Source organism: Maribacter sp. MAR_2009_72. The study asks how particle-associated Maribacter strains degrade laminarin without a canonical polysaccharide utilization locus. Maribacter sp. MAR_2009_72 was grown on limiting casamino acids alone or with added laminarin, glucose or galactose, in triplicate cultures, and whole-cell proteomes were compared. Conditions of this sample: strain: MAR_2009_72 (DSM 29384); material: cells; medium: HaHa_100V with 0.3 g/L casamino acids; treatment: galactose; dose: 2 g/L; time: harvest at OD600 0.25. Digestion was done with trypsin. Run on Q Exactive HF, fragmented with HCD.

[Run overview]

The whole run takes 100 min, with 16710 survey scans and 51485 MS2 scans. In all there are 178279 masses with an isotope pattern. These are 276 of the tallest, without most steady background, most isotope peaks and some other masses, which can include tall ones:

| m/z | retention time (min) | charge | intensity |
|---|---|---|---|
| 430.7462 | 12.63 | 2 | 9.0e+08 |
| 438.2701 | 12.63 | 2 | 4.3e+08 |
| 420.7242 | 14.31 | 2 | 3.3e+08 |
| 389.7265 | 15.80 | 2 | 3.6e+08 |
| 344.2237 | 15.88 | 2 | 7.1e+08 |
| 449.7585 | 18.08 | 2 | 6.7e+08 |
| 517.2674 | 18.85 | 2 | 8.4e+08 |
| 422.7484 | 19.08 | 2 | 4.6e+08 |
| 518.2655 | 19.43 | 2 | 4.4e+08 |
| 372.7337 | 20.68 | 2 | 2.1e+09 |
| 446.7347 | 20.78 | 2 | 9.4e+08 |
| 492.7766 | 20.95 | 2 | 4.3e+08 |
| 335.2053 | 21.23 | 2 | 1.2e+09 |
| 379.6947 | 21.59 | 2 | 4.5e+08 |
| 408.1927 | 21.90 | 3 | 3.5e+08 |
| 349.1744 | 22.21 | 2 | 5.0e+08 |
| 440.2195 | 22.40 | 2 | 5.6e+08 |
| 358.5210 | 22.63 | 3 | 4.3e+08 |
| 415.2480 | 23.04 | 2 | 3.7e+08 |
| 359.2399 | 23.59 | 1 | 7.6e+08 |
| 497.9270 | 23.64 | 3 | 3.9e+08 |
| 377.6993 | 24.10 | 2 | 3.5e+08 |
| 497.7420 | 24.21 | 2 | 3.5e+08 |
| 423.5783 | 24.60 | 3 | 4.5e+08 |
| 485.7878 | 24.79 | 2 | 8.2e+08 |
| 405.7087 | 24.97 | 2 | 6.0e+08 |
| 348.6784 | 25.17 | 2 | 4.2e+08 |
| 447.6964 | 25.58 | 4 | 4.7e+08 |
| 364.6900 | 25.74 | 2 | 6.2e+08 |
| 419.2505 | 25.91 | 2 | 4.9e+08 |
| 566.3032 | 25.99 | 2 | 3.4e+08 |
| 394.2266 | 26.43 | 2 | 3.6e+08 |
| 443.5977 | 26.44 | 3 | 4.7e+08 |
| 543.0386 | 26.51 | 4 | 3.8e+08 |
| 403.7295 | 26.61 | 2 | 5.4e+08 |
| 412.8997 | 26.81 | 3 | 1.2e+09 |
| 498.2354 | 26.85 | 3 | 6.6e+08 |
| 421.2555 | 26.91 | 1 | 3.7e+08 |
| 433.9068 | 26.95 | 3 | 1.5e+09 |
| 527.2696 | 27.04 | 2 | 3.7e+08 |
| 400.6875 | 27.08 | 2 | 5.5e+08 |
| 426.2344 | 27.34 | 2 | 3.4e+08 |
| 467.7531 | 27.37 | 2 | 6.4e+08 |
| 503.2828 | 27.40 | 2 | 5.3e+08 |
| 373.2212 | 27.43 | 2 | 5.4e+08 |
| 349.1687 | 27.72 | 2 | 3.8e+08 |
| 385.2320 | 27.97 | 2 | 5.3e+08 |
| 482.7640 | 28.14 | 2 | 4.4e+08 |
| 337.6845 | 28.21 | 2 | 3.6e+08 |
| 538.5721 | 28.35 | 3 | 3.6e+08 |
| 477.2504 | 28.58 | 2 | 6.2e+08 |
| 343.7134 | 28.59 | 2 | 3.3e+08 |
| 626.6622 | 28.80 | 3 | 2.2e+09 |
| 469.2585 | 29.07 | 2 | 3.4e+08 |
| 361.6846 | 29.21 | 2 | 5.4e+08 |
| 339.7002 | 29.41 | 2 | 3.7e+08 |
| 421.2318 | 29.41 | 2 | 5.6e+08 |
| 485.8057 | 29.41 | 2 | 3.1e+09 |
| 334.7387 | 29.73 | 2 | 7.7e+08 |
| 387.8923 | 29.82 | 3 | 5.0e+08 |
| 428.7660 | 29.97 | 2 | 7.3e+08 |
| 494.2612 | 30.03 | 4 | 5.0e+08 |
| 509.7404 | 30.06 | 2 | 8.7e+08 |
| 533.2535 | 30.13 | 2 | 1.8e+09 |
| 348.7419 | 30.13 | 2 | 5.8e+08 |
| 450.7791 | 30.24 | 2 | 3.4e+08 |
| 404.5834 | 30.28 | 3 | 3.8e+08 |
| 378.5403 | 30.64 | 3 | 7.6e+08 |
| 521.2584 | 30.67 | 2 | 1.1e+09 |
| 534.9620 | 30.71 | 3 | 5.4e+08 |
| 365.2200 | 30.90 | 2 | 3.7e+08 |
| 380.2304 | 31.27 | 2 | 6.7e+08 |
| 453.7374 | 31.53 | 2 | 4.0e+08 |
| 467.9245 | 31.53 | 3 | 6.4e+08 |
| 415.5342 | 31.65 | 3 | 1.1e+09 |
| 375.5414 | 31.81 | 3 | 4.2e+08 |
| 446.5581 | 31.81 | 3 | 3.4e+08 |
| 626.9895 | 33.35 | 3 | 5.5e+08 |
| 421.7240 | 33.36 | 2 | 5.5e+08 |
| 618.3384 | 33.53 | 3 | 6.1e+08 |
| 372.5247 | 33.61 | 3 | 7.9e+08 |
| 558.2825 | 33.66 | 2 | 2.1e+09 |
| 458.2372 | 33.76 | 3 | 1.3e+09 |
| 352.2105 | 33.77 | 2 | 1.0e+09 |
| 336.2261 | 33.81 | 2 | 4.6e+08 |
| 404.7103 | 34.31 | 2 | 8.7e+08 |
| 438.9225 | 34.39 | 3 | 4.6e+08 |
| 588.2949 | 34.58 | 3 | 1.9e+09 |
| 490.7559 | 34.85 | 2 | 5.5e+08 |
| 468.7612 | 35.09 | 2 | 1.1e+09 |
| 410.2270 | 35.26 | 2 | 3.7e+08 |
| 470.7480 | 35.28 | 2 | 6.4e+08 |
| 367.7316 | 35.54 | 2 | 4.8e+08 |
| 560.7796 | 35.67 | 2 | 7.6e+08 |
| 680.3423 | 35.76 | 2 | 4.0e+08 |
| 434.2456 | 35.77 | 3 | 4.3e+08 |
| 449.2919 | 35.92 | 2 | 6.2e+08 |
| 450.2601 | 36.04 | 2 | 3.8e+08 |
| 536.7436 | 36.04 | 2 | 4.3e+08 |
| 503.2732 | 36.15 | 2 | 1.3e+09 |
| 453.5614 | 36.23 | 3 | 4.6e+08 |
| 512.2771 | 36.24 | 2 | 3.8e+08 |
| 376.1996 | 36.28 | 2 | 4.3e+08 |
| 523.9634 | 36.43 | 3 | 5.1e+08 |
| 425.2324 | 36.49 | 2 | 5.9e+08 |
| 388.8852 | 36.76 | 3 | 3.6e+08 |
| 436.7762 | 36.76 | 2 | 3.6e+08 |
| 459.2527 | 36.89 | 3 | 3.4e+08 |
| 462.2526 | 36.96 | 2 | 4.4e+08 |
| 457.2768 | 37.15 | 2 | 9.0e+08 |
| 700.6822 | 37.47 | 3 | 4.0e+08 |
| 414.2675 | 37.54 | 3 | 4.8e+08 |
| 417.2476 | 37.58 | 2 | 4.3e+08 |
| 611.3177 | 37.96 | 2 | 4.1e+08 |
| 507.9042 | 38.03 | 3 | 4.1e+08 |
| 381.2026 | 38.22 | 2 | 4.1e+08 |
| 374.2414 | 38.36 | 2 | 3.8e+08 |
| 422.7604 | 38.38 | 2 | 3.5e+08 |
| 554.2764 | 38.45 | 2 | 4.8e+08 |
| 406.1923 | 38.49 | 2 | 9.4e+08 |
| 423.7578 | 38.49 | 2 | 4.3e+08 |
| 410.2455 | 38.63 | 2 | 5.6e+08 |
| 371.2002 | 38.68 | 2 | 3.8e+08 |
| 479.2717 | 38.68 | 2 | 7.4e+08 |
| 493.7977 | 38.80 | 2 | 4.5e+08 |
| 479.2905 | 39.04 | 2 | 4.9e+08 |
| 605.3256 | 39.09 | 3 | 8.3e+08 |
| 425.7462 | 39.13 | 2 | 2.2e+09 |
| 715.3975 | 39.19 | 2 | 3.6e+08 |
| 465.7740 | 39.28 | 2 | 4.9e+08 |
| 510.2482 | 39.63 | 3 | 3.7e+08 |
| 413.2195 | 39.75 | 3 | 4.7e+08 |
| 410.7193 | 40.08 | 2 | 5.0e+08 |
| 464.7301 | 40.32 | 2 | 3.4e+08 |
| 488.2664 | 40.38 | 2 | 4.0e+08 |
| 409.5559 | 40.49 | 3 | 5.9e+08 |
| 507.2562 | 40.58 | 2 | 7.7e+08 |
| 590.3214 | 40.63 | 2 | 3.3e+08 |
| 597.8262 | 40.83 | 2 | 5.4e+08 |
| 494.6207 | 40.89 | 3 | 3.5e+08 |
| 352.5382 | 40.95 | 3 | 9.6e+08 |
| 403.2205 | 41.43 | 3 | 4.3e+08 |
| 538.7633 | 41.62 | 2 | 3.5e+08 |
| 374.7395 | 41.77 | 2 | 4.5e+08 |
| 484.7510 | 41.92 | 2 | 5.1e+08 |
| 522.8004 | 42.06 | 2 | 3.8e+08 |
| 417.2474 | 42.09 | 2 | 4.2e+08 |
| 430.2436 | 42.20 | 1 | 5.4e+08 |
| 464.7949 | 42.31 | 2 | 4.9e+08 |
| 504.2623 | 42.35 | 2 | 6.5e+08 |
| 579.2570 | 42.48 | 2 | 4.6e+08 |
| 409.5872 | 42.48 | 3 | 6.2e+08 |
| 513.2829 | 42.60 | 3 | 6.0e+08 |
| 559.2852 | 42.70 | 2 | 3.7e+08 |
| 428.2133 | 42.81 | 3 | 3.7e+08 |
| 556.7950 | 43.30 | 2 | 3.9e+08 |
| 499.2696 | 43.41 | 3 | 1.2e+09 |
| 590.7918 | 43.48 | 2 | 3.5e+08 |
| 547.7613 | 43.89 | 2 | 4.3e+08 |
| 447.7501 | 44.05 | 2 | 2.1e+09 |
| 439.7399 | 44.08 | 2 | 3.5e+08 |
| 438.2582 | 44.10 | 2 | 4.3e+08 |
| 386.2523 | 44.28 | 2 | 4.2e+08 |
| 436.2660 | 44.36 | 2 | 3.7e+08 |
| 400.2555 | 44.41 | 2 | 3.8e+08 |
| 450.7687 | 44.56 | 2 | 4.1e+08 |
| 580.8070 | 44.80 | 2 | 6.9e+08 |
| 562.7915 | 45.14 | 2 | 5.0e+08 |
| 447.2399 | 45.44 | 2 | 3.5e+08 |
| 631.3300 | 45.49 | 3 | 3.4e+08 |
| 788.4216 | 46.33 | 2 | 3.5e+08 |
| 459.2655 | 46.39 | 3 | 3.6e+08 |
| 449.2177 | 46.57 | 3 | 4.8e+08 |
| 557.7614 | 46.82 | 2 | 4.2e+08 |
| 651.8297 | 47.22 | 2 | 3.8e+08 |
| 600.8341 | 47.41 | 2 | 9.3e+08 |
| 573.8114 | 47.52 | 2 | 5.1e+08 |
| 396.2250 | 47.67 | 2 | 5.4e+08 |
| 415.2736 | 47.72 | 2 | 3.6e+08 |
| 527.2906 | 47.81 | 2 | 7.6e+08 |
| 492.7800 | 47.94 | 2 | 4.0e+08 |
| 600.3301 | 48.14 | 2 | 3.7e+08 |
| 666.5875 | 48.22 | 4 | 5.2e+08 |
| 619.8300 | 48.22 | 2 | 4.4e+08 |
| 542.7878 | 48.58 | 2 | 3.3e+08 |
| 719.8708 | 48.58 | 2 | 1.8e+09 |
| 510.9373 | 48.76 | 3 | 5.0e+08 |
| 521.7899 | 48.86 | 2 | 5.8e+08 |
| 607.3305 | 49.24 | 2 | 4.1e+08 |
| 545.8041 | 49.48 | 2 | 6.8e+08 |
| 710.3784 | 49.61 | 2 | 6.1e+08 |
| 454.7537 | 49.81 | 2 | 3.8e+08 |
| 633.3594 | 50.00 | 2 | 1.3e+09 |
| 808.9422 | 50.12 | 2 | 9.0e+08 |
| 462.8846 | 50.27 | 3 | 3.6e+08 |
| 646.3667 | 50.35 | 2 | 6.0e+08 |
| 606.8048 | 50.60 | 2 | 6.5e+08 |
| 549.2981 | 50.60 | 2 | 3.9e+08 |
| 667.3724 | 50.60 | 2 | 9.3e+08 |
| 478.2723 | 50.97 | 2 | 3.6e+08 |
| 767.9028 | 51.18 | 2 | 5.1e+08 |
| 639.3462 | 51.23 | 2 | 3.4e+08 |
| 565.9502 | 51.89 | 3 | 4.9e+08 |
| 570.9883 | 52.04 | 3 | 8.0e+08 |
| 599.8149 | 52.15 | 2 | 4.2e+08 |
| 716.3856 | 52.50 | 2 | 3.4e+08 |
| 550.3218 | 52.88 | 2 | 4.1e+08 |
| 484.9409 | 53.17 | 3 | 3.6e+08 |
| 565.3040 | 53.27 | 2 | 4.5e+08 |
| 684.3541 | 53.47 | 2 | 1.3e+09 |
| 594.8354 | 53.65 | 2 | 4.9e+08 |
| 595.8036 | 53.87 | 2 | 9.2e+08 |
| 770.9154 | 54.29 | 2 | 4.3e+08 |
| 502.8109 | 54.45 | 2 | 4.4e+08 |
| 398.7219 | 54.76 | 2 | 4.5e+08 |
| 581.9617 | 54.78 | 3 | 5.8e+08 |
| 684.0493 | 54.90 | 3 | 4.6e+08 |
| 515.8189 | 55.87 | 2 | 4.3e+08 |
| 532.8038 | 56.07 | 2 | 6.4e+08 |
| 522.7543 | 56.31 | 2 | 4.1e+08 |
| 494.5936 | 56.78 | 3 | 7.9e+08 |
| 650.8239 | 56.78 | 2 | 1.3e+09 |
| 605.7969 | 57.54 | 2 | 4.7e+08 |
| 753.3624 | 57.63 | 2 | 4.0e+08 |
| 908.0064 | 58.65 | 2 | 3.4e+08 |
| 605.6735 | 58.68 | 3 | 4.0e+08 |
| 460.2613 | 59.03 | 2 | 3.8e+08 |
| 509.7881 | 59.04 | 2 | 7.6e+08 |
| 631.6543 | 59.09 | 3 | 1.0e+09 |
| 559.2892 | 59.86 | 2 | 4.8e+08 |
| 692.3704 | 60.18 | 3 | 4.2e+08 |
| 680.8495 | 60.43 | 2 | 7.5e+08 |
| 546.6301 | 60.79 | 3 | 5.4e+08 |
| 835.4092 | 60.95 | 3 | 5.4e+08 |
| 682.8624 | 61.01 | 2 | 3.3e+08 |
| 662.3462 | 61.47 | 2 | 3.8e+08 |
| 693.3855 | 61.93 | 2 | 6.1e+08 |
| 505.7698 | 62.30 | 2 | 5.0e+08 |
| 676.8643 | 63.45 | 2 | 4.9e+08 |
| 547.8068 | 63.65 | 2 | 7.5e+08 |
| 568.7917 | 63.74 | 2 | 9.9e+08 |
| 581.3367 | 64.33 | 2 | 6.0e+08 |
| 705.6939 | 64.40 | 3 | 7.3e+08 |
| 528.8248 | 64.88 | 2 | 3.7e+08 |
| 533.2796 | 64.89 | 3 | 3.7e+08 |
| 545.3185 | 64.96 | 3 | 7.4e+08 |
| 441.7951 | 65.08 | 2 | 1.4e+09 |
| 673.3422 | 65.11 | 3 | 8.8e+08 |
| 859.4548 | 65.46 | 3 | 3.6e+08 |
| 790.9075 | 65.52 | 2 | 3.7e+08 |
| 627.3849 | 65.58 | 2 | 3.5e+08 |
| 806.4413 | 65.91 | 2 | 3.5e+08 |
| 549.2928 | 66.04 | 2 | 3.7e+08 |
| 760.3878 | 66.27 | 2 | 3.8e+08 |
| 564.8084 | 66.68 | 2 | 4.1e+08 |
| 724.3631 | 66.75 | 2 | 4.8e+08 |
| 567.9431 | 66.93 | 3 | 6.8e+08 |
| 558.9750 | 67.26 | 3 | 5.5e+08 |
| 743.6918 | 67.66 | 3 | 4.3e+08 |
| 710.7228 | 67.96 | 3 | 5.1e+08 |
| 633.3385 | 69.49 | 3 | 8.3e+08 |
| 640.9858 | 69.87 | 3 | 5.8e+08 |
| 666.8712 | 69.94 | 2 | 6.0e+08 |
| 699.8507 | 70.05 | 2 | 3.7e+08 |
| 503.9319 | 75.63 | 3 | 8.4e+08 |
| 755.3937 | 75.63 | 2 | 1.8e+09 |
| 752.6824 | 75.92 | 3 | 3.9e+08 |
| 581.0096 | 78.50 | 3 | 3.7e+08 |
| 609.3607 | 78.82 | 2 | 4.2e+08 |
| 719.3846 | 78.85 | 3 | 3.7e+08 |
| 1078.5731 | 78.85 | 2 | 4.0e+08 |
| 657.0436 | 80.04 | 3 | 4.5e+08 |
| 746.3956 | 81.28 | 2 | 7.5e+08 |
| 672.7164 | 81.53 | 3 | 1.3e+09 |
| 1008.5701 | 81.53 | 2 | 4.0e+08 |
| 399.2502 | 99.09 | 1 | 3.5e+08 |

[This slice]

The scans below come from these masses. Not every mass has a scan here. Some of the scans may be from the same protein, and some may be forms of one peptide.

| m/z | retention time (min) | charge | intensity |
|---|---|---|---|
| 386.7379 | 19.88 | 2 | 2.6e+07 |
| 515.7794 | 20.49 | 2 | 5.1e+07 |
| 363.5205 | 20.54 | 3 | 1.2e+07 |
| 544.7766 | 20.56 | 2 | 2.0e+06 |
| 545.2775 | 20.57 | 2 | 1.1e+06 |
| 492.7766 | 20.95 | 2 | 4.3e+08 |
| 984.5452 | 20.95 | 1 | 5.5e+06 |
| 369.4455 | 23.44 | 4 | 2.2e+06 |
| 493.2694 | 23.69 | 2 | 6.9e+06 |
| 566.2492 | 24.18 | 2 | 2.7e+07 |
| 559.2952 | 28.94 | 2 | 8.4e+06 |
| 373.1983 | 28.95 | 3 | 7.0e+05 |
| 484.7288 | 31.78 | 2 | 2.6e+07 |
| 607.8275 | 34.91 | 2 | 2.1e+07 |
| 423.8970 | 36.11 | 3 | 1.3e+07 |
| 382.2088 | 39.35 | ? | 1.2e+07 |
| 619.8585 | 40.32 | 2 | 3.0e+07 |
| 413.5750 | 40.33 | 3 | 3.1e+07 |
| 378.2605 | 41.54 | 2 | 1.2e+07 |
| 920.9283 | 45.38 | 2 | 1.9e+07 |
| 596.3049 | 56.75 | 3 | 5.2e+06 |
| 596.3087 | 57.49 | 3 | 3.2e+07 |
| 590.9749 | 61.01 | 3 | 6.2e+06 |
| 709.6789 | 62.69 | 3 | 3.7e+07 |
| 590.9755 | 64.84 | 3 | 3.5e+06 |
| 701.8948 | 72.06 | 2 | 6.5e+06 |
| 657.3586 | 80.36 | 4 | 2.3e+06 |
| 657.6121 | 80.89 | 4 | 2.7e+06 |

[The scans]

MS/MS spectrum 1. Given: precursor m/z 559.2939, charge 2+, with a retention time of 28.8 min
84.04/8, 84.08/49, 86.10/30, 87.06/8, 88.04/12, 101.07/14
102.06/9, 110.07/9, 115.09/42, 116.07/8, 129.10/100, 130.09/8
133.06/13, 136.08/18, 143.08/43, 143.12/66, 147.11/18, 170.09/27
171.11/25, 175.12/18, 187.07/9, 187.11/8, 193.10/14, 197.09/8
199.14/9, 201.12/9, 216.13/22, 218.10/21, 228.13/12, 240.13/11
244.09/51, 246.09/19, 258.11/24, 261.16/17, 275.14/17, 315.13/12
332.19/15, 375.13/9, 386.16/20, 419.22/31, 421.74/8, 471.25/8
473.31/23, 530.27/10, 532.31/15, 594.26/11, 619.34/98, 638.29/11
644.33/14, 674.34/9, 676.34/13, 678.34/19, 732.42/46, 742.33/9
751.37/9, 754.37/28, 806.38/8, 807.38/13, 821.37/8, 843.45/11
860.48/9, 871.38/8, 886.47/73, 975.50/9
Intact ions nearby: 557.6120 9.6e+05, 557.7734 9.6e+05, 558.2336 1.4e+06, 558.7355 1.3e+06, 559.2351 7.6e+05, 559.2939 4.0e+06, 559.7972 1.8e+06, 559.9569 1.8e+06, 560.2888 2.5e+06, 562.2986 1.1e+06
Putative IDs:
- AADQISLSANK [0.99]
Fragment assignments:
84.04 imm(Q-NH3)
84.08 imm(K-NH3)
86.10 imm(L/I)
87.06 imm(N)
88.04 imm(D)
101.07 imm(Q)
115.09 a2
129.10 y1-H2O
130.09 y1-NH3
143.08 b2
147.11 y1
258.11 b3
261.16 y2
315.13 ADQ internal
332.19 y3
386.16 b4
419.22 y4
421.74 y8-H2O++
532.31 y5
619.34 y6
732.42 y7
843.45 y8-NH3
860.48 y8
975.50 y9

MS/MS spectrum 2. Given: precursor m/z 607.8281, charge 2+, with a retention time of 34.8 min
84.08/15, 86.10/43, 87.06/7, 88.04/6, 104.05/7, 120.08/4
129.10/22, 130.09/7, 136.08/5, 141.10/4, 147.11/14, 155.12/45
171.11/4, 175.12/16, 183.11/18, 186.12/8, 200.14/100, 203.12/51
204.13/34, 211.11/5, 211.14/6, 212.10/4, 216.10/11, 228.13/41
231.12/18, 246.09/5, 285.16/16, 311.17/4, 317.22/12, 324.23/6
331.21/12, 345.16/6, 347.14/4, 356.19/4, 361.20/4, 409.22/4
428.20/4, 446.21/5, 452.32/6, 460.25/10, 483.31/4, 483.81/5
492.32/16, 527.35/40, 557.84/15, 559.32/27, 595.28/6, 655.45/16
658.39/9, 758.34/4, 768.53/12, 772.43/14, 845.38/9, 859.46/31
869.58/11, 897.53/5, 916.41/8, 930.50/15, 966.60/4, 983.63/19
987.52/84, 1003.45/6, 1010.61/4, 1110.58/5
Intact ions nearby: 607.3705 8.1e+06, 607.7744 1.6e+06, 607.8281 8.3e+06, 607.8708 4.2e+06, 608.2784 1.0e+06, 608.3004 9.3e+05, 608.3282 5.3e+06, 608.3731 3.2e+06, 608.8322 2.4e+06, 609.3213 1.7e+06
Putative IDs:
- NLGASNVVEGVR [0.99]
Fragment assignments:
86.10 imm(L/I)
87.06 a1
171.11 LG internal
175.12 y1
200.14 a2
211.11 b2-NH3
216.10 GAS internal
228.13 b2
285.16 b3
331.21 y3
356.19 b4
460.25 y4
559.32 y5
658.39 y6
772.43 y7
859.46 y8
930.50 y9
987.52 y10
Probably mixed in: NPSASYADFSR, charge 2, m/z 607.78; its peaks: b2 212.10, y3 409.22, y5 595.28, y6 758.34, y7 845.38, y8 916.41, y9 1003.45

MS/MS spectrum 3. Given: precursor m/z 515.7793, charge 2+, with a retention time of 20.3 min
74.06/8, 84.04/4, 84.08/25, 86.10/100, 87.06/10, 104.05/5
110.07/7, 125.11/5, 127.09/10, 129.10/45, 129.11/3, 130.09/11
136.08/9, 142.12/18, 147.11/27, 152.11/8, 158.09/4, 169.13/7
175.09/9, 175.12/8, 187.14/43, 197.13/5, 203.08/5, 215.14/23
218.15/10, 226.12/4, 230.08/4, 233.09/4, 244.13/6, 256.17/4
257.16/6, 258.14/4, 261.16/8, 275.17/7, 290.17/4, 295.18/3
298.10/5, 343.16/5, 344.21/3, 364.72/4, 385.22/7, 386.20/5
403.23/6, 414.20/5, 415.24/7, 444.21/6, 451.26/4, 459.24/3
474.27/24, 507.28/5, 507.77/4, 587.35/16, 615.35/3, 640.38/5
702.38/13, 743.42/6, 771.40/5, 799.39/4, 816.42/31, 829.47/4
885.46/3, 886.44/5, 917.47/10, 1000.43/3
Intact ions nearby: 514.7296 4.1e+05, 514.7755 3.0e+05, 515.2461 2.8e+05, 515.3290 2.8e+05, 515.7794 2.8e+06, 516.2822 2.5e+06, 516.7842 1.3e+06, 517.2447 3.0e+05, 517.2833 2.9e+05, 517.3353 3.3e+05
Putative IDs:
- LTNDLAQQK [0.99]
Fragment assignments:
74.06 imm(T)
84.04 imm(Q-NH3)
84.08 imm(K-NH3)
86.10 imm(L/I)
87.06 imm(N)
129.10 y1-H2O
130.09 y1-NH3
147.11 y1
187.14 a2
197.13 b2-H2O
215.14 b2
230.08 ND internal
257.16 y2-H2O
258.14 y2-NH3
275.17 y2
343.16 NDL internal
385.22 y3-H2O
386.20 y3-NH3
403.23 y3
414.20 NDLA internal
444.21 b4
459.24 y8++
474.27 y4
587.35 y5
702.38 y6
799.39 y7-NH3
816.42 y7
917.47 y8

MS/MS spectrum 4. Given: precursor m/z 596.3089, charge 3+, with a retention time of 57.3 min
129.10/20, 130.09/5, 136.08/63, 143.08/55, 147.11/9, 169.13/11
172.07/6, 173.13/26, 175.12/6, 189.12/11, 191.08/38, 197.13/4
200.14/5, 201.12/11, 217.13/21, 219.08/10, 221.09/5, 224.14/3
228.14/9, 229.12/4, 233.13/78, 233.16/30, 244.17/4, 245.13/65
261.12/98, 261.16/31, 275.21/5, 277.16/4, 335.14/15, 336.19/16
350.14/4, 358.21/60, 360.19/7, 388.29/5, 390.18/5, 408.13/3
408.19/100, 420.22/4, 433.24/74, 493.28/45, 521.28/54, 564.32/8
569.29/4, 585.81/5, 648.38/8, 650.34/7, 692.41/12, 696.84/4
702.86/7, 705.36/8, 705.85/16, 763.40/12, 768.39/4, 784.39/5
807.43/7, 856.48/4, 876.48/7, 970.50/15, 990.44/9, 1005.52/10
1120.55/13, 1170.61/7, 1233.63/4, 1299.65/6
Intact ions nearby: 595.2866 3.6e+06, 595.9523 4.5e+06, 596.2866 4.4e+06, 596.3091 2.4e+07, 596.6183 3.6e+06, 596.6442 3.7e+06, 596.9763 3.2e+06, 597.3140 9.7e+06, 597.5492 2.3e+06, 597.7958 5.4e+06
Putative IDs:
- M[Oxidation]LVQESIYDKFIER [0.99]
Fragment assignments:
136.08 imm(Y)
175.12 y1
197.13 b2-CH4SO
233.13 a2
261.12 b2
360.19 b3
564.32 y4
585.81 y9++
650.34 y10++
692.41 y5
705.36 y11-H2O++
705.85 y11-NH3++
807.43 y6
970.50 y7
1170.61 y9
1299.65 y10

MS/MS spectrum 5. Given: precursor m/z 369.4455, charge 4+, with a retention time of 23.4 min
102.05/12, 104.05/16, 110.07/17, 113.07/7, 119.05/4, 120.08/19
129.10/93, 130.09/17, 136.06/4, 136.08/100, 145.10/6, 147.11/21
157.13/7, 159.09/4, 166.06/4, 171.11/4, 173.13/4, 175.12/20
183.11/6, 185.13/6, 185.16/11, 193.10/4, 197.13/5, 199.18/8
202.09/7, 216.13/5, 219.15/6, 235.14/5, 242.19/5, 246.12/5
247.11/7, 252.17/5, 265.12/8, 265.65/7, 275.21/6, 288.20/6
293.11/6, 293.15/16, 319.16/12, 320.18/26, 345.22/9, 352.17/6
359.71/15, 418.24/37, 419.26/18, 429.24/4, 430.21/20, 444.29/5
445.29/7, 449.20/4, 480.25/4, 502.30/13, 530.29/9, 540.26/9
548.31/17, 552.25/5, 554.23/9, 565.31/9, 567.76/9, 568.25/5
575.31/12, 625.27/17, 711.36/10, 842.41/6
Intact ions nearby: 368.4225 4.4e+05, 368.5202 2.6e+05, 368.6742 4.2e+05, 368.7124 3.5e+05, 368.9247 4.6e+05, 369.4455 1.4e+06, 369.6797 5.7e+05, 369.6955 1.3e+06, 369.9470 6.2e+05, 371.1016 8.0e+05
Putative IDs:
- LVKYEMYEGSKK [0.99]
Fragment assignments:
102.05 imm(E)
104.05 imm(M)
129.10 y1-H2O
130.09 y1-NH3
136.08 imm(Y)
147.11 y1
185.16 a2
265.65 y5-H2O++
275.21 y2
419.26 y4
530.29 y5-H2O
548.31 y5
552.25 KYEM internal
567.76 y9++
711.36 y6
842.41 y7

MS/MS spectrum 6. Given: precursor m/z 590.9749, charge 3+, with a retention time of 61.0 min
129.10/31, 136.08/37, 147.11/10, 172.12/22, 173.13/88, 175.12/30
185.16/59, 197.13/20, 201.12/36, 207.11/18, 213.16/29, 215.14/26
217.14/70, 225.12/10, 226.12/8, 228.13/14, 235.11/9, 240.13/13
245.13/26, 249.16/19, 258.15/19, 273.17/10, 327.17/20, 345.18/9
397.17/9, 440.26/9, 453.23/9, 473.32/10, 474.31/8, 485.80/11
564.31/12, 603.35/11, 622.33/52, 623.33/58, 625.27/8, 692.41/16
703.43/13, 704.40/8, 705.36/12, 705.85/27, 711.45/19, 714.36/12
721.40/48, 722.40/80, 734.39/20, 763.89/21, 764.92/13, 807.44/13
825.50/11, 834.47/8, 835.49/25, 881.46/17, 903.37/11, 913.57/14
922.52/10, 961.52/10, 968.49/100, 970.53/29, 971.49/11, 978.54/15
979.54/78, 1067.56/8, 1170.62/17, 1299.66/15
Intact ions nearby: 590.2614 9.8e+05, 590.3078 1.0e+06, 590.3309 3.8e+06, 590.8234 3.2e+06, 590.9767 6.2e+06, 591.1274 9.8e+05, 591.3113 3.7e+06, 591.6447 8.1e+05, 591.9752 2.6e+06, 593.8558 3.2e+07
Compared with scan 4, the neutral mass is about 16.00 Da lighter. Recurring here: scan 4's y1, y4, y5, y6, y9 and y10.
Putative IDs:
- MLVQESIYDKFIER [0.99]
Fragment assignments:
136.08 imm(Y)
175.12 y1
217.14 a2
245.13 b2
564.31 y4
692.41 y5
705.36 y11-H2O++
705.85 y11-NH3++
714.36 y11++
734.39 b12++
763.89 y12++
807.44 y6
1170.62 y9
1299.66 y10
Probably mixed in: IVSFMESIVR, charge 2, m/z 590.82; its peaks: b2 213.16, y4 474.31, y5 603.35, y7 881.46, y8 968.49, y9 1067.56

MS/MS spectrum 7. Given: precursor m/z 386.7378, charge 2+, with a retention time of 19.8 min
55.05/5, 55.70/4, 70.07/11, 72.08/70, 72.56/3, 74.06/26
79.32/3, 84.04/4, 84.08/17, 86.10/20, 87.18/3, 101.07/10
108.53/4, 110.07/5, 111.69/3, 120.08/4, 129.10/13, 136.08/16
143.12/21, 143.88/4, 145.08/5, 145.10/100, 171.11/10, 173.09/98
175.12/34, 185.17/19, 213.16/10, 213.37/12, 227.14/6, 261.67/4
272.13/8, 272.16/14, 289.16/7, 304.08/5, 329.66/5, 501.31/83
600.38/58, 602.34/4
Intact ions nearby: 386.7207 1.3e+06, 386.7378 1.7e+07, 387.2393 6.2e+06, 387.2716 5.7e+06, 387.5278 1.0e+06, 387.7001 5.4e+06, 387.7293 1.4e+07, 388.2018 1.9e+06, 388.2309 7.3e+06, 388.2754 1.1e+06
Putative IDs:
- TAVLVNR [0.80]
Fragment assignments:
72.08 imm(V)
74.06 a1
86.10 imm(L/I)
143.12 AV-CO internal
145.10 a2
171.11 AV internal
173.09 b2
175.12 y1
185.17 VL-CO internal
213.16 VL internal
272.13 y2-NH3
272.16 b3
289.16 y2
501.31 y4
600.38 y5

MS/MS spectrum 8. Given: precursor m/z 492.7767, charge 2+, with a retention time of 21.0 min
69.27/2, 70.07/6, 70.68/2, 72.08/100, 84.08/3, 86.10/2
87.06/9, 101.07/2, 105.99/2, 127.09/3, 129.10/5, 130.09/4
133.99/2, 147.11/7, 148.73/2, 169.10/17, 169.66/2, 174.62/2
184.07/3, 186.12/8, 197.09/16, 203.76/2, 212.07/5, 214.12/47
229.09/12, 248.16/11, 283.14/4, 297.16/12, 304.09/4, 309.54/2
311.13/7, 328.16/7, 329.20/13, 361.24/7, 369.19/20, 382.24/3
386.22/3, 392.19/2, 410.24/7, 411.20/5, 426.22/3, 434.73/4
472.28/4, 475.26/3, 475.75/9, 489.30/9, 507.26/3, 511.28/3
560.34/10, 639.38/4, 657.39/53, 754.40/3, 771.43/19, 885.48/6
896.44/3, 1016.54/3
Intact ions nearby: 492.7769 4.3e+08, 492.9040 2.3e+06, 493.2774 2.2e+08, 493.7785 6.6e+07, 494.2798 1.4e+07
Putative IDs:
- VNNPAQLTK [0.99]
Fragment assignments:
70.07 imm(P)
72.08 imm(V)
84.08 imm(K-NH3)
86.10 imm(L/I)
87.06 imm(N)
101.07 imm(Q)
129.10 y1-H2O
130.09 y1-NH3
147.11 y1
169.10 PA internal
186.12 a2
197.09 b2-NH3
214.12 b2
229.09 NN internal
248.16 y2
283.14 NPA internal
297.16 PAQ internal
311.13 b3-NH3
328.16 b3
329.20 y6++
361.24 y3
386.22 y7++
410.24 PAQL internal
411.20 NPAQ internal
434.73 y8-NH3++
472.28 y4-NH3
489.30 y4
511.28 PAQLT internal
560.34 y5
639.38 y6-H2O
657.39 y6
754.40 y7-NH3
771.43 y7
885.48 y8

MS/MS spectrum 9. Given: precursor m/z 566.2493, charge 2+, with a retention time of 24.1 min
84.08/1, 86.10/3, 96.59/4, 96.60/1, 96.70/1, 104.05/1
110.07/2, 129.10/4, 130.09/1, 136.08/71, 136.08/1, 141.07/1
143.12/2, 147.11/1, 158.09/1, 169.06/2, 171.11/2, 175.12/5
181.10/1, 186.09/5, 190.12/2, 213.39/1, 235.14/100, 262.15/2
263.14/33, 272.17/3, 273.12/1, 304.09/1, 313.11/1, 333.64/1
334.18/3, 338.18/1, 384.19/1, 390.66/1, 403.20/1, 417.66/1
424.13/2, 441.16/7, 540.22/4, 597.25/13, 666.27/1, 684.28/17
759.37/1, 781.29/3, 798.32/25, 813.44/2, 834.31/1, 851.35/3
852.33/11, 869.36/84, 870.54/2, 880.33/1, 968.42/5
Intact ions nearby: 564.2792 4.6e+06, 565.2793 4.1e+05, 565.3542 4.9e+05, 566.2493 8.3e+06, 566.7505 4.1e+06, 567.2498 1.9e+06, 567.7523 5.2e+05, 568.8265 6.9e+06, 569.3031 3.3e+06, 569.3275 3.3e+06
Putative IDs: unknown

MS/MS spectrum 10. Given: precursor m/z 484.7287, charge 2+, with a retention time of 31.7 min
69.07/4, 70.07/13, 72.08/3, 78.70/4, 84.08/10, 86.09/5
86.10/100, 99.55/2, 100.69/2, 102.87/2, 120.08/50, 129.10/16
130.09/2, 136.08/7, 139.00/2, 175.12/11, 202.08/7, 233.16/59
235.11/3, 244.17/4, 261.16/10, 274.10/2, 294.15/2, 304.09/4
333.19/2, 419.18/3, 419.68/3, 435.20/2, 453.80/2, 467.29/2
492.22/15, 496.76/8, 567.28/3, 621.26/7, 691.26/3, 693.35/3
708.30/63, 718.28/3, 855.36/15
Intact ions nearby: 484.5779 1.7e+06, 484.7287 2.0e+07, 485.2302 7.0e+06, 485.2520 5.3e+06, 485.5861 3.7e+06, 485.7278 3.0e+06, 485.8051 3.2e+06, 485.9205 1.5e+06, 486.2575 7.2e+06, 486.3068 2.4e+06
Putative IDs:
- IFSEGMER [0.99]
Fragment assignments:
86.10 imm(L/I)
120.08 imm(F)
175.12 y1
233.16 a2
235.11 FS internal
261.16 b2
274.10 SEG internal
419.18 y7-H2O++
419.68 y7-H2O++ isotope
435.20 y3
492.22 y4
621.26 y5
708.30 y6
855.36 y7

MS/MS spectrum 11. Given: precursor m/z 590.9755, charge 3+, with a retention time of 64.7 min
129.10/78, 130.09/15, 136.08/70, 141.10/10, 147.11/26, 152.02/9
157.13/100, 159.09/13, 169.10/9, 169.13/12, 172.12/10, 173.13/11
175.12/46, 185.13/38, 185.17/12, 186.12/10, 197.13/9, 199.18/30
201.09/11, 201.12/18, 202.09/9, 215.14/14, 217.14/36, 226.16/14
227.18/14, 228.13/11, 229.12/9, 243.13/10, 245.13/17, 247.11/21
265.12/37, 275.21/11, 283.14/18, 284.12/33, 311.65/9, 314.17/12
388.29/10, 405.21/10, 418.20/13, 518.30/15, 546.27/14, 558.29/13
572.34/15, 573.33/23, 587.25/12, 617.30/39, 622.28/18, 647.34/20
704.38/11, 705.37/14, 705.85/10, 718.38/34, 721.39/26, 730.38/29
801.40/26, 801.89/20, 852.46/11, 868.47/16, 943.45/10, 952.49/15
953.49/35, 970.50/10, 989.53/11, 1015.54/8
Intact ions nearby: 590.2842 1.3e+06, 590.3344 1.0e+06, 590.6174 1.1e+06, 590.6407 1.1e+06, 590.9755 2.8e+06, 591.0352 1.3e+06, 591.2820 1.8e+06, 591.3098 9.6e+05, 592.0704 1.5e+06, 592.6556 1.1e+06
Putative IDs:
- FYSVNGIGTIAEITER as its M+1 isotope [0.90]
Fragment assignments:
136.08 imm(Y)
175.12 y1
228.13 GIG internal
283.14 a2
405.21 y3
518.30 y4
647.34 y5
718.38 y6
721.39 y14-H2O++
730.38 y14++
989.53 y9
Probably mixed in: AIEYPADPKDMDFFMSDLKK, charge 4, m/z 591.03; its peaks: y1 147.11, b2 185.13, y2 275.21, b3 314.17, y3 388.29, y7 868.47, y8 1015.54

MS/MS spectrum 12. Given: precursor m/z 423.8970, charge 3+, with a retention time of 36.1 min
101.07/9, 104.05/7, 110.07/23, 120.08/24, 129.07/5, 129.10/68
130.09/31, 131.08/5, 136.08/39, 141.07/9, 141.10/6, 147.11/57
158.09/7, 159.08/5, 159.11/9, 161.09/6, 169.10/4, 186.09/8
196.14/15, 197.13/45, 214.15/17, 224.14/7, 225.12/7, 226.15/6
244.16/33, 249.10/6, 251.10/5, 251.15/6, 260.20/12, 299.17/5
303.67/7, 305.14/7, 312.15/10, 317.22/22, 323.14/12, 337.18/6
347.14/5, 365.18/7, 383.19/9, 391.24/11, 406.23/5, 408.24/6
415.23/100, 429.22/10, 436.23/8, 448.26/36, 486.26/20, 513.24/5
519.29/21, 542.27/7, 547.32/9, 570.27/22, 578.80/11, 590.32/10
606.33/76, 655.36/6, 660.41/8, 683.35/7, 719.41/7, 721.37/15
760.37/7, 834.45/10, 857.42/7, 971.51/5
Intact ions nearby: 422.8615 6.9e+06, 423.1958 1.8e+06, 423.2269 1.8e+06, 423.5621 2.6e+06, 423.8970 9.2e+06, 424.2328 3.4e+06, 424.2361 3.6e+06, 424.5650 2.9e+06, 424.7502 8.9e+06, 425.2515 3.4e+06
Putative IDs:
- LGQHLMAQFPK [0.99]
Fragment assignments:
101.07 imm(Q)
104.05 imm(M)
110.07 imm(H)
120.08 imm(F)
129.10 y1-H2O
130.09 y1-NH3
147.11 y1
226.15 y2-H2O
244.16 y2
299.17 b3
323.14 GQH internal
391.24 y3
408.24 a4
436.23 b4
486.26 y8++
519.29 y4
578.80 y10++
721.37 y6
834.45 y7
971.51 y8

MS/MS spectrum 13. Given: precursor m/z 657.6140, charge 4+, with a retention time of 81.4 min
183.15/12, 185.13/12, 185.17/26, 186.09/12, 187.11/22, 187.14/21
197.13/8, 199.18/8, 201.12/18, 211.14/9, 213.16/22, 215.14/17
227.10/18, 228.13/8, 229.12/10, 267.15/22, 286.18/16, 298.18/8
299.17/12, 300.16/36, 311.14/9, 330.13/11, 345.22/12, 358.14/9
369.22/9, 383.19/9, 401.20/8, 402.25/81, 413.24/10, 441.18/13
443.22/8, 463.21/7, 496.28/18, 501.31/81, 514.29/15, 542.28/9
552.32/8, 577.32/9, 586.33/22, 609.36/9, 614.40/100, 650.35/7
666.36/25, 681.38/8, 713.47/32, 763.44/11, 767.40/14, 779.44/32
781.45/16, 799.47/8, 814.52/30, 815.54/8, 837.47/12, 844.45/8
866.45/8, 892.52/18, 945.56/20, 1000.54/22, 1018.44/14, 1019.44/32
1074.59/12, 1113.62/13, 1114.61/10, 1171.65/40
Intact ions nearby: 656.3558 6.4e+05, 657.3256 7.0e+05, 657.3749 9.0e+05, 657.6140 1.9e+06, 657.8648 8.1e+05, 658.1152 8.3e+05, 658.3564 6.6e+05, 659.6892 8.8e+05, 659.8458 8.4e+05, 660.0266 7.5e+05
Putative IDs:
- SVVLVDDVLNSGTTLIYGVHHFLK as its M+1 isotope [0.40]
- SVVIVDDVLNSGTTLIYGVHHFLK as its M+1 isotope [0.40]
Leucine and isoleucine cannot be told apart here.
Fragment assignments (best match):
187.11 b2
286.18 b3
681.38 y5
837.47 y7
1000.54 y8
1113.62 y9

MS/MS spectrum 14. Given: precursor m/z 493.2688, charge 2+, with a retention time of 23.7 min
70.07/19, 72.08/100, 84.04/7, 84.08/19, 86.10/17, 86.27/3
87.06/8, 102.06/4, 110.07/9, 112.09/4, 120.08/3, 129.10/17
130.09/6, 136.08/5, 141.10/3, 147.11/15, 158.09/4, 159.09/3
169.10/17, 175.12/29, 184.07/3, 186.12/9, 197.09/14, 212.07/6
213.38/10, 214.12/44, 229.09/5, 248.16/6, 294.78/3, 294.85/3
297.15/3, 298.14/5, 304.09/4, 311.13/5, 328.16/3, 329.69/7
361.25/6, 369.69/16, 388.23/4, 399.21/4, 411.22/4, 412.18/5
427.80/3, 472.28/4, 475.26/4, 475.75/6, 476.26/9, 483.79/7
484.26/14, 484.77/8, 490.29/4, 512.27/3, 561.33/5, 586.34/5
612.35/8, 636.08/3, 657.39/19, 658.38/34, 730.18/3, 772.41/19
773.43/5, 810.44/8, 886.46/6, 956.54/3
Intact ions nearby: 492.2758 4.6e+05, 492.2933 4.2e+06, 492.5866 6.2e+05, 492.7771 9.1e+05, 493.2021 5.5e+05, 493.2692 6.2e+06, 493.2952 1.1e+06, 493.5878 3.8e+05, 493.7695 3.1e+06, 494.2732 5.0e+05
Against scan 8, this peptide measures about 0.98 Da heavier. Recurring here: scan 8's b2, b3, y1, y2 and y3. Shifted by that mass, divided by the ion's charge: that scan's y4 to 490.29, y5 to 561.33, y6 to 658.38, y6++ to 329.69, y7 to 772.41.
Putative IDs:
- VNNPAQ[Deamidated]LTK [0.99]
Fragment assignments:
70.07 imm(P)
72.08 imm(V)
84.08 imm(K-NH3)
86.10 imm(L/I)
87.06 imm(N)
129.10 y1-H2O
130.09 y1-NH3
141.10 PA-CO internal
147.11 y1
169.10 PA internal
186.12 a2
197.09 b2-NH3
214.12 b2
229.09 NN internal
248.16 y2
298.14 PAQ[Deamidated] internal
311.13 b3-NH3
328.16 b3
329.69 y6++
361.25 y3
411.22 PAQ[Deamidated]L internal
412.18 NPAQ[Deamidated] internal
472.28 y4-H2O
484.26 prec-H2O++
490.29 y4
512.27 PAQ[Deamidated]LT internal
561.33 y5
658.38 y6
772.41 y7
886.46 y8

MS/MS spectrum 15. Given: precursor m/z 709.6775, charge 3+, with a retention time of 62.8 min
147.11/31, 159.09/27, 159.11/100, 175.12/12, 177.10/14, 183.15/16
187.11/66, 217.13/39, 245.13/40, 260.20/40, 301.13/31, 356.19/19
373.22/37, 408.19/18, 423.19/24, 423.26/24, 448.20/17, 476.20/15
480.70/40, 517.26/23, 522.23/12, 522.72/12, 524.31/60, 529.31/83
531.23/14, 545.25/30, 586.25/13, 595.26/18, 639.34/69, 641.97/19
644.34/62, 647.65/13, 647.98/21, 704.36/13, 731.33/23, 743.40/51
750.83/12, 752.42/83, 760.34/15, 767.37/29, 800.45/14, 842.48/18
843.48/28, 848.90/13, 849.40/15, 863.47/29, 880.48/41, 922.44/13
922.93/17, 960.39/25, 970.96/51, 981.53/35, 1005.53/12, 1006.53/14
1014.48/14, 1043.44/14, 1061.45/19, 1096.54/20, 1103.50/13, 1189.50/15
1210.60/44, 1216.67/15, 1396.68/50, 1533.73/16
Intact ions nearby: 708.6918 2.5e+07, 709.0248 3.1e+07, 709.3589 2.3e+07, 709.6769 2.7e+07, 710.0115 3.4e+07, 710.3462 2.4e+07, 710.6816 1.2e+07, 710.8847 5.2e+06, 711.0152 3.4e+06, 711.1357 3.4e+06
Putative IDs:
- VSPFYHWNDTQLDTYLK [0.99]
Fragment assignments:
147.11 y1
159.09 imm(W)
159.11 a2
187.11 b2
217.13 PF-CO internal
245.13 PF internal
260.20 y2
301.13 YH internal
408.19 PFY internal
423.26 y3
448.20 FYH internal
524.31 y4
545.25 PFYH internal
639.34 y5
647.65 y15+++
647.98 y15+++ isotope
731.33 PFYHW internal
752.42 y6
767.37 y12++
848.90 y13++
849.40 y13++ isotope
880.48 y7
922.44 y14++
922.93 y14++ isotope
970.96 y15++
981.53 y8
1014.48 y16++
1096.54 y9
1210.60 y10
1396.68 y11
1533.73 y12

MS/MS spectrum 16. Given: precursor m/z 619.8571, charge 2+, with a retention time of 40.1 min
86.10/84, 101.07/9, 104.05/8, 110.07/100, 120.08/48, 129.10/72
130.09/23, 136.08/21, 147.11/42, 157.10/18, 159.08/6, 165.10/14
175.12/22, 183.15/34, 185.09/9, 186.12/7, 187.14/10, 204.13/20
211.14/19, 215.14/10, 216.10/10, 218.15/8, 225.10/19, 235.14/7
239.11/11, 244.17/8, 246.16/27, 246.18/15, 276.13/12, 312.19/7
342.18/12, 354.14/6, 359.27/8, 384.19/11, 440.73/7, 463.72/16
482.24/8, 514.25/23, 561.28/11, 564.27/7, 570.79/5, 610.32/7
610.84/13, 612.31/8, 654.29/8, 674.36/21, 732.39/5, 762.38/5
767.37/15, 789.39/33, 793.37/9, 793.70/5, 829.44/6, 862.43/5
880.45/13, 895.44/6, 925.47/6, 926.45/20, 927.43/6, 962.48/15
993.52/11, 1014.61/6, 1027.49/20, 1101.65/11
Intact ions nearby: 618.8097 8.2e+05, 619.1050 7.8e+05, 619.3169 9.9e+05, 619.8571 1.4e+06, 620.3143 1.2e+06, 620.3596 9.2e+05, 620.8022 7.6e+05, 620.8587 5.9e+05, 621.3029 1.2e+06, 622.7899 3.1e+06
Putative IDs:
- HSSEVNLLLVK [0.99]
Fragment assignments:
86.10 imm(L/I)
110.07 imm(H)
129.10 y1-H2O
130.09 y1-NH3
147.11 y1
225.10 b2
246.18 y2
359.27 y3
384.19 b7++
440.73 b8++
654.29 b6
767.37 b7
862.43 b8-H2O
880.45 b8
1014.61 y9
1101.65 y10

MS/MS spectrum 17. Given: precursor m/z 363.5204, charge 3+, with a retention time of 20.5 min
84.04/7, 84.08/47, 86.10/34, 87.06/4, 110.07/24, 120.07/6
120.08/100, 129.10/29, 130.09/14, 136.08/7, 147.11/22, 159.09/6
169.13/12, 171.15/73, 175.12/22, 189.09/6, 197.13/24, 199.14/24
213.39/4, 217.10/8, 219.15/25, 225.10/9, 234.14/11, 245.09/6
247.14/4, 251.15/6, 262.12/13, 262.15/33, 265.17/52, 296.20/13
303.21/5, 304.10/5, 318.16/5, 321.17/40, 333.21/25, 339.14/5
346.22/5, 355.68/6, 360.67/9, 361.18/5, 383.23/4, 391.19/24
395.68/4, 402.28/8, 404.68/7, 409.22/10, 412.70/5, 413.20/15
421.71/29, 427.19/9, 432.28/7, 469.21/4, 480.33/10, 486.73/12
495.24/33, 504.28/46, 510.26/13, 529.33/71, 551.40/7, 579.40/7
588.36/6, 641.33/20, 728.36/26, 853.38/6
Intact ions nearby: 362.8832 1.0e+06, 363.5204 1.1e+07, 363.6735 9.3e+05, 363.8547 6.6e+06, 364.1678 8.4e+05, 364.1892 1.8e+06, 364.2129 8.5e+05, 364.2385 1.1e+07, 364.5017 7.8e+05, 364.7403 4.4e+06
Putative IDs:
- VFNSHLESR [0.99]
Fragment assignments:
84.04 imm(E-H2O)
86.10 imm(L/I)
87.06 imm(N)
110.07 imm(H)
120.08 imm(F)
175.12 y1
219.15 a2
225.10 SH internal
247.14 b2
251.15 HL internal
262.12 FN internal
262.15 y2
321.17 y5++
339.14 NSH internal
355.68 y6-H2O++
391.19 y3
412.70 y7-H2O++
413.20 y7-NH3++
421.71 y7++
486.73 y8-NH3++
495.24 y8++
504.28 y4
641.33 y5
728.36 y6
Probably mixed in: VVPVVSK, charge 2, m/z 364.24; its peaks: y1 147.11, b2 199.14, y2 234.14, b3 296.20, y3 333.21, y4 432.28, y5 529.33

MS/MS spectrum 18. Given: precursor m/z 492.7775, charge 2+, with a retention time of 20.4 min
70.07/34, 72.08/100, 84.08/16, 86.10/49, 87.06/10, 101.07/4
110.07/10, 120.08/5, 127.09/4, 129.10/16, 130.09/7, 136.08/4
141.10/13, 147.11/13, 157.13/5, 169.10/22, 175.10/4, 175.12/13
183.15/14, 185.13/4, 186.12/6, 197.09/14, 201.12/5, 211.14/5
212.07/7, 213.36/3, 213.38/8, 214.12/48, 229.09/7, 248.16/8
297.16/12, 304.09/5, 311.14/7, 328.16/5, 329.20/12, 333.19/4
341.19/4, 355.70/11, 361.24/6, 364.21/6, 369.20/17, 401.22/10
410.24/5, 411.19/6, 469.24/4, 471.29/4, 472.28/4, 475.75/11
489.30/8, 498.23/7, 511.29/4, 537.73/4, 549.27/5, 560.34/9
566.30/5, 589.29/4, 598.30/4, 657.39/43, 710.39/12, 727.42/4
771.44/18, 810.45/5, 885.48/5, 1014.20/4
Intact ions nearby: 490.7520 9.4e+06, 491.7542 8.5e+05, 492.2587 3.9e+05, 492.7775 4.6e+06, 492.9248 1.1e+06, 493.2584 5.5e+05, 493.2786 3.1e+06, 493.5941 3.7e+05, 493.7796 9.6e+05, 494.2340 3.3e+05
The same precursor as scan 8. The peaks in common include that scan's y2, y3, y4, y5, y6, y6++, y7 and y8.
Putative IDs:
- VNNPAQLTK [0.99]
Fragment assignments:
70.07 imm(P)
72.08 imm(V)
84.08 imm(K-NH3)
86.10 imm(L/I)
87.06 imm(N)
101.07 imm(Q)
129.10 y1-H2O
130.09 y1-NH3
141.10 PA-CO internal
147.11 y1
169.10 PA internal
186.12 a2
197.09 b2-NH3
214.12 b2
229.09 NN internal
248.16 y2
297.16 PAQ internal
311.14 b3-NH3
328.16 b3
329.20 y6++
361.24 y3
410.24 PAQL internal
471.29 y4-H2O
472.28 y4-NH3
489.30 y4
511.29 PAQLT internal
560.34 y5
657.39 y6
771.44 y7
885.48 y8

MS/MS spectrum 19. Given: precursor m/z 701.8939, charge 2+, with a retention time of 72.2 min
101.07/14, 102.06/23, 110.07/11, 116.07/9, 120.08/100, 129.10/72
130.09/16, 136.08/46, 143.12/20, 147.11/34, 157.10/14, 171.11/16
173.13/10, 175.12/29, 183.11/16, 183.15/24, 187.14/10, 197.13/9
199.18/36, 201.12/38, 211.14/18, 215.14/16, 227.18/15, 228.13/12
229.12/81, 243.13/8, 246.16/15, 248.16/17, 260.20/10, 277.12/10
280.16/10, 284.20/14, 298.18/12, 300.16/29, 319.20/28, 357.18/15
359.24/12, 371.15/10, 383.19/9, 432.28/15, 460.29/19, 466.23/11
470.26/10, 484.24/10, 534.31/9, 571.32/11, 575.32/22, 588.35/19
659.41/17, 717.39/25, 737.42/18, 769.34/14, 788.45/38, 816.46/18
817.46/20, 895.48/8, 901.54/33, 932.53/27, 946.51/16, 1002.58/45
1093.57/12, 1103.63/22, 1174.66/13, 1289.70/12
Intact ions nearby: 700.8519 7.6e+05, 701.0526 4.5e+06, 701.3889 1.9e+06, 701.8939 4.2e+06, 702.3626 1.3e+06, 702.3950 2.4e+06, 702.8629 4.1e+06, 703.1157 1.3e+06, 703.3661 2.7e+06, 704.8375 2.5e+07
Putative IDs:
- IDATTLENLIATK [0.99]
Fragment assignments:
102.06 imm(E)
129.10 y1-H2O
130.09 y1-NH3
147.11 y1
201.12 a2
229.12 b2
248.16 y2
300.16 b3
319.20 y3
357.18 LEN internal
383.19 b4-H2O
432.28 y4
470.26 LENL internal
484.24 b5-H2O
659.41 y6
788.45 y7
901.54 y8
1002.58 y9
1103.63 y10
1174.66 y11
1289.70 y12
Probably mixed in: LLPLSLNEQFEVEQTIAR, charge 3, m/z 700.72; its peaks: y1 175.12, b2 227.18, y2 246.16, y4 460.29, y5 588.35, y6 717.39, y7 816.46

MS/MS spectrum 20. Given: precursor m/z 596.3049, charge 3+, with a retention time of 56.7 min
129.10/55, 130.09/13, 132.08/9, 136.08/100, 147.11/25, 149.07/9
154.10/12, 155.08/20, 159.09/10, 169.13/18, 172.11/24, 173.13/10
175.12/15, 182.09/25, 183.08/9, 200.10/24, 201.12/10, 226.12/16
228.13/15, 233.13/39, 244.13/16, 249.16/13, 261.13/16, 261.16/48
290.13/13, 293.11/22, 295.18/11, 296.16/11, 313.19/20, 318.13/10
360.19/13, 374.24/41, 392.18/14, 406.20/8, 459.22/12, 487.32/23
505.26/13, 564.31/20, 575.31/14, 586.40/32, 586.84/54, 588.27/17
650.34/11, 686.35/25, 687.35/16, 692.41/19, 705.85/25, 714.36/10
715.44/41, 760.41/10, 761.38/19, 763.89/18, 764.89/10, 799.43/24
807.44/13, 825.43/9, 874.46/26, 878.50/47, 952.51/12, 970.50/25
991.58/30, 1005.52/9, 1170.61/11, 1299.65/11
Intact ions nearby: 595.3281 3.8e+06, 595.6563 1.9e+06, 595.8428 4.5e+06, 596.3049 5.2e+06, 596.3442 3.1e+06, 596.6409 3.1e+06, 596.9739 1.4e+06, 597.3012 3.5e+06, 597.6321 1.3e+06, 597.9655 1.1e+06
The same precursor as scan 4. The peaks in common include that scan's b3, y1, y4, y5, y6, y7, y9 and y10.
Putative IDs:
- M[Oxidation]LVQESIYDKFIER [0.99]
Fragment assignments:
136.08 imm(Y)
175.12 y1
233.13 a2
261.13 b2
360.19 b3
392.18 IYD internal
564.31 y4
692.41 y5
705.85 y11-NH3++
714.36 y11++
763.89 y12++
807.44 y6
970.50 y7
1170.61 y9
1299.65 y10

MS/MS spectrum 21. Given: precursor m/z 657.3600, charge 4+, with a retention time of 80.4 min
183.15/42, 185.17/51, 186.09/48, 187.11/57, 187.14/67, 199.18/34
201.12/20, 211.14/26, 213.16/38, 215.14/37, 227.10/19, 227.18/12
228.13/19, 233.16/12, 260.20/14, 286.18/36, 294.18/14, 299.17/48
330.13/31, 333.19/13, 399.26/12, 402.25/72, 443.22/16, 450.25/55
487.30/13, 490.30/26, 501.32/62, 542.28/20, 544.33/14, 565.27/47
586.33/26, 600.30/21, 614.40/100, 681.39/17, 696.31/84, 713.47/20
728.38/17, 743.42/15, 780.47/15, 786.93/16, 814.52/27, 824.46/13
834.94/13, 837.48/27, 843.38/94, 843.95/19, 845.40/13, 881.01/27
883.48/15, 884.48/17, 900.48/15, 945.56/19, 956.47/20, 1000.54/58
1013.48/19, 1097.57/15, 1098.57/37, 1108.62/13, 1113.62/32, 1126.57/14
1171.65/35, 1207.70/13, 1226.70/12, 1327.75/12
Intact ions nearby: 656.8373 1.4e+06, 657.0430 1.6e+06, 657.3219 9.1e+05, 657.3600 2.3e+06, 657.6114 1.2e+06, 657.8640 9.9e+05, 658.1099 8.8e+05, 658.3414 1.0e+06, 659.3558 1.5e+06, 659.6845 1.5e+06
Putative IDs:
- SVVIVDDVLNSGTTLIYGVHHFLK [0.70]
- SVVLVDDVLNSGTTLIYGVHHFLK [0.30]
Leucine and isoleucine cannot be told apart here.
Fragment assignments (best match):
187.11 b2
260.20 y2
286.18 b3
330.13 VDD internal
399.26 b4
443.22 IVDD internal
544.33 y4
681.39 y5
728.38 b7
743.42 y13++
786.93 y14++
834.94 y15-H2O++
837.48 y7
843.95 y15++
1000.54 y8
1113.62 y9
1226.70 y10
1327.75 y11
Probably mixed in: ANLLTLTAPEMTVLVGGLR, charge 3, m/z 657.04; its peaks: b2 186.09, b3 299.17, y4 402.25, y5 501.32, y6 614.40, y7 713.47, y9 945.56, y11 1171.65

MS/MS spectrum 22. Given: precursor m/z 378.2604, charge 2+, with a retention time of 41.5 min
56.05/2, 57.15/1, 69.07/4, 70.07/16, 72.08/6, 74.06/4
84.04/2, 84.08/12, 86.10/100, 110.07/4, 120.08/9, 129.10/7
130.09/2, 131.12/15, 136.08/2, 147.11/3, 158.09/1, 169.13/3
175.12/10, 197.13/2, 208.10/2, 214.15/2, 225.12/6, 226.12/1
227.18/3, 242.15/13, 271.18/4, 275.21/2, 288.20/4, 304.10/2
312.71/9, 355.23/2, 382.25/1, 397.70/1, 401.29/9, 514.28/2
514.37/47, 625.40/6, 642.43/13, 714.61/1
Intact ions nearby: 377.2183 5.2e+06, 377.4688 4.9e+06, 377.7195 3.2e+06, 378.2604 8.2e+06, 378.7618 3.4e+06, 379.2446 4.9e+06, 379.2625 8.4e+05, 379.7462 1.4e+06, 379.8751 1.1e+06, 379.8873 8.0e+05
Putative IDs:
- GAILLIR [0.55]
Fragment assignments:
86.10 imm(L/I)
158.09 y1-NH3
175.12 y1
214.15 a3
227.18 IL internal
242.15 b3
271.18 y2-NH3
288.20 y2
355.23 b4
401.29 y3
514.37 y4

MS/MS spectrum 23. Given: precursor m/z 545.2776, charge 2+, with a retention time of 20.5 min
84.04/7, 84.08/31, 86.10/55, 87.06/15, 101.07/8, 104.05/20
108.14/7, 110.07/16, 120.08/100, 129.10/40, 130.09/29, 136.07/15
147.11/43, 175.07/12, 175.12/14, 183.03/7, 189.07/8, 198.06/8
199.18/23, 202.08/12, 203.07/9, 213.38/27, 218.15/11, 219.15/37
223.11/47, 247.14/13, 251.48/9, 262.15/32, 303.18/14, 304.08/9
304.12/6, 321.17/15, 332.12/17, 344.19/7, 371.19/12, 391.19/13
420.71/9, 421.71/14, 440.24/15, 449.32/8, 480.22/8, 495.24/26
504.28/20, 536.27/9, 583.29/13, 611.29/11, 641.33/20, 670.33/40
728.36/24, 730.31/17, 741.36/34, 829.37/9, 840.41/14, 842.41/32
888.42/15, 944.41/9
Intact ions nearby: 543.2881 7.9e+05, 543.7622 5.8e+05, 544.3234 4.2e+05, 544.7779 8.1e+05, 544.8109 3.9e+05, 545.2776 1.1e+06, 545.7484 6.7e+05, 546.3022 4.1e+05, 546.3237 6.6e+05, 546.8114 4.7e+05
Putative IDs:
- VFNSHLESR as its M+1 isotope [0.99]
Fragment assignments:
84.04 imm(E-H2O)
86.10 imm(L/I)
87.06 imm(N)
110.07 imm(H)
120.08 imm(F)
175.12 y1
219.15 a2
247.14 b2
321.17 y5++
391.19 y3
421.71 y7++
495.24 y8++
504.28 y4
641.33 y5
842.41 y7

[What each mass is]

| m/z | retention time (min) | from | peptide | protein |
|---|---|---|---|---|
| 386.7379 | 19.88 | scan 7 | TAVLVNR (uncertain) | Pyrimidine operon attenuation protein / uracil phosphoribosyltransferase (A0A1H4PV60), if the peptide is right |
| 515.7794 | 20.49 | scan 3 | LTNDLAQQK | - |
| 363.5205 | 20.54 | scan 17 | VFNSHLESR | Putative N6-adenine-specific DNA methylase (A0A1H4PYJ3) |
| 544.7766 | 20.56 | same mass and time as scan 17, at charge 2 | VFNSHLESR | Putative N6-adenine-specific DNA methylase (A0A1H4PYJ3) |
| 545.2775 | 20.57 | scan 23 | VFNSHLESR as its M+1 isotope | Putative N6-adenine-specific DNA methylase (A0A1H4PYJ3) |
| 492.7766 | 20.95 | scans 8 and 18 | VNNPAQLTK | - |
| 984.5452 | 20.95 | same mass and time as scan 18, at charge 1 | VNNPAQLTK | - |
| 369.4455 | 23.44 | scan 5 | LVKYEMYEGSKK | Putative N6-adenine-specific DNA methylase (A0A1H4PYJ3) |
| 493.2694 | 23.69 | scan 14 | VNNPAQ[Deamidated]LTK | - |
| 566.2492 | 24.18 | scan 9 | unknown | - |
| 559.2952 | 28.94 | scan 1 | AADQISLSANK | - |
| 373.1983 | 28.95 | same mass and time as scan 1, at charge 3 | AADQISLSANK | - |
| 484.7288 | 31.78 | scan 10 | IFSEGMER | - |
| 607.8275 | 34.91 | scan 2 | NLGASNVVEGVR | Putative N6-adenine-specific DNA methylase (A0A1H4PYJ3) |
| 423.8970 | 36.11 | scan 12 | LGQHLMAQFPK | - |
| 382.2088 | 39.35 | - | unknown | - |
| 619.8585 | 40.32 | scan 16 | HSSEVNLLLVK | - |
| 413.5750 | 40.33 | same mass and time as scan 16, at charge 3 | HSSEVNLLLVK | - |
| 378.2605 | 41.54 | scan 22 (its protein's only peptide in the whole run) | GAILLIR (uncertain) | Diacylglycerol kinase (ATP) (A0A1H4QZD9), if the peptide is right (rests on one peptide) |
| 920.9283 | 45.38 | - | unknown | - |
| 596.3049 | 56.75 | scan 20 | M[Oxidation]LVQESIYDKFIER | - |
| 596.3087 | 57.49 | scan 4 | M[Oxidation]LVQESIYDKFIER | - |
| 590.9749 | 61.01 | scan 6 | MLVQESIYDKFIER | - |
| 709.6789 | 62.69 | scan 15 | VSPFYHWNDTQLDTYLK | - |
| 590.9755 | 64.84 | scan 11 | FYSVNGIGTIAEITER as its M+1 isotope | - |
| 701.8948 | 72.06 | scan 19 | IDATTLENLIATK | - |
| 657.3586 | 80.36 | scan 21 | SVVIVDDVLNSGTTLIYGVHHFLK (I or L uncertain) | Pyrimidine operon attenuation protein / uracil phosphoribosyltransferase (A0A1H4PV60) |
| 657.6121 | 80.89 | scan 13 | SVVLVDDVLNSGTTLIYGVHHFLK as its M+1 isotope (I or L uncertain) | Pyrimidine operon attenuation protein / uracil phosphoribosyltransferase (A0A1H4PV60) |

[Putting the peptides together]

- Scans 2, 5, 17 and 23: 3 peptides of Putative N6-adenine-specific DNA methylase (SAMN05192540_2419, A0A1H4PYJ3, Maribacter dokdonensis). These scans cover residues 25-36 and 360-380 of its 389 residues.
- Scans 13 and 21: 2 peptides of Pyrimidine operon attenuation protein / uracil phosphoribosyltransferase (SAMN05192540_2390, A0A1H4PV60, Maribacter dokdonensis). These scans cover residues 90-113 of its 165 residues. Scan 7 may belong here too.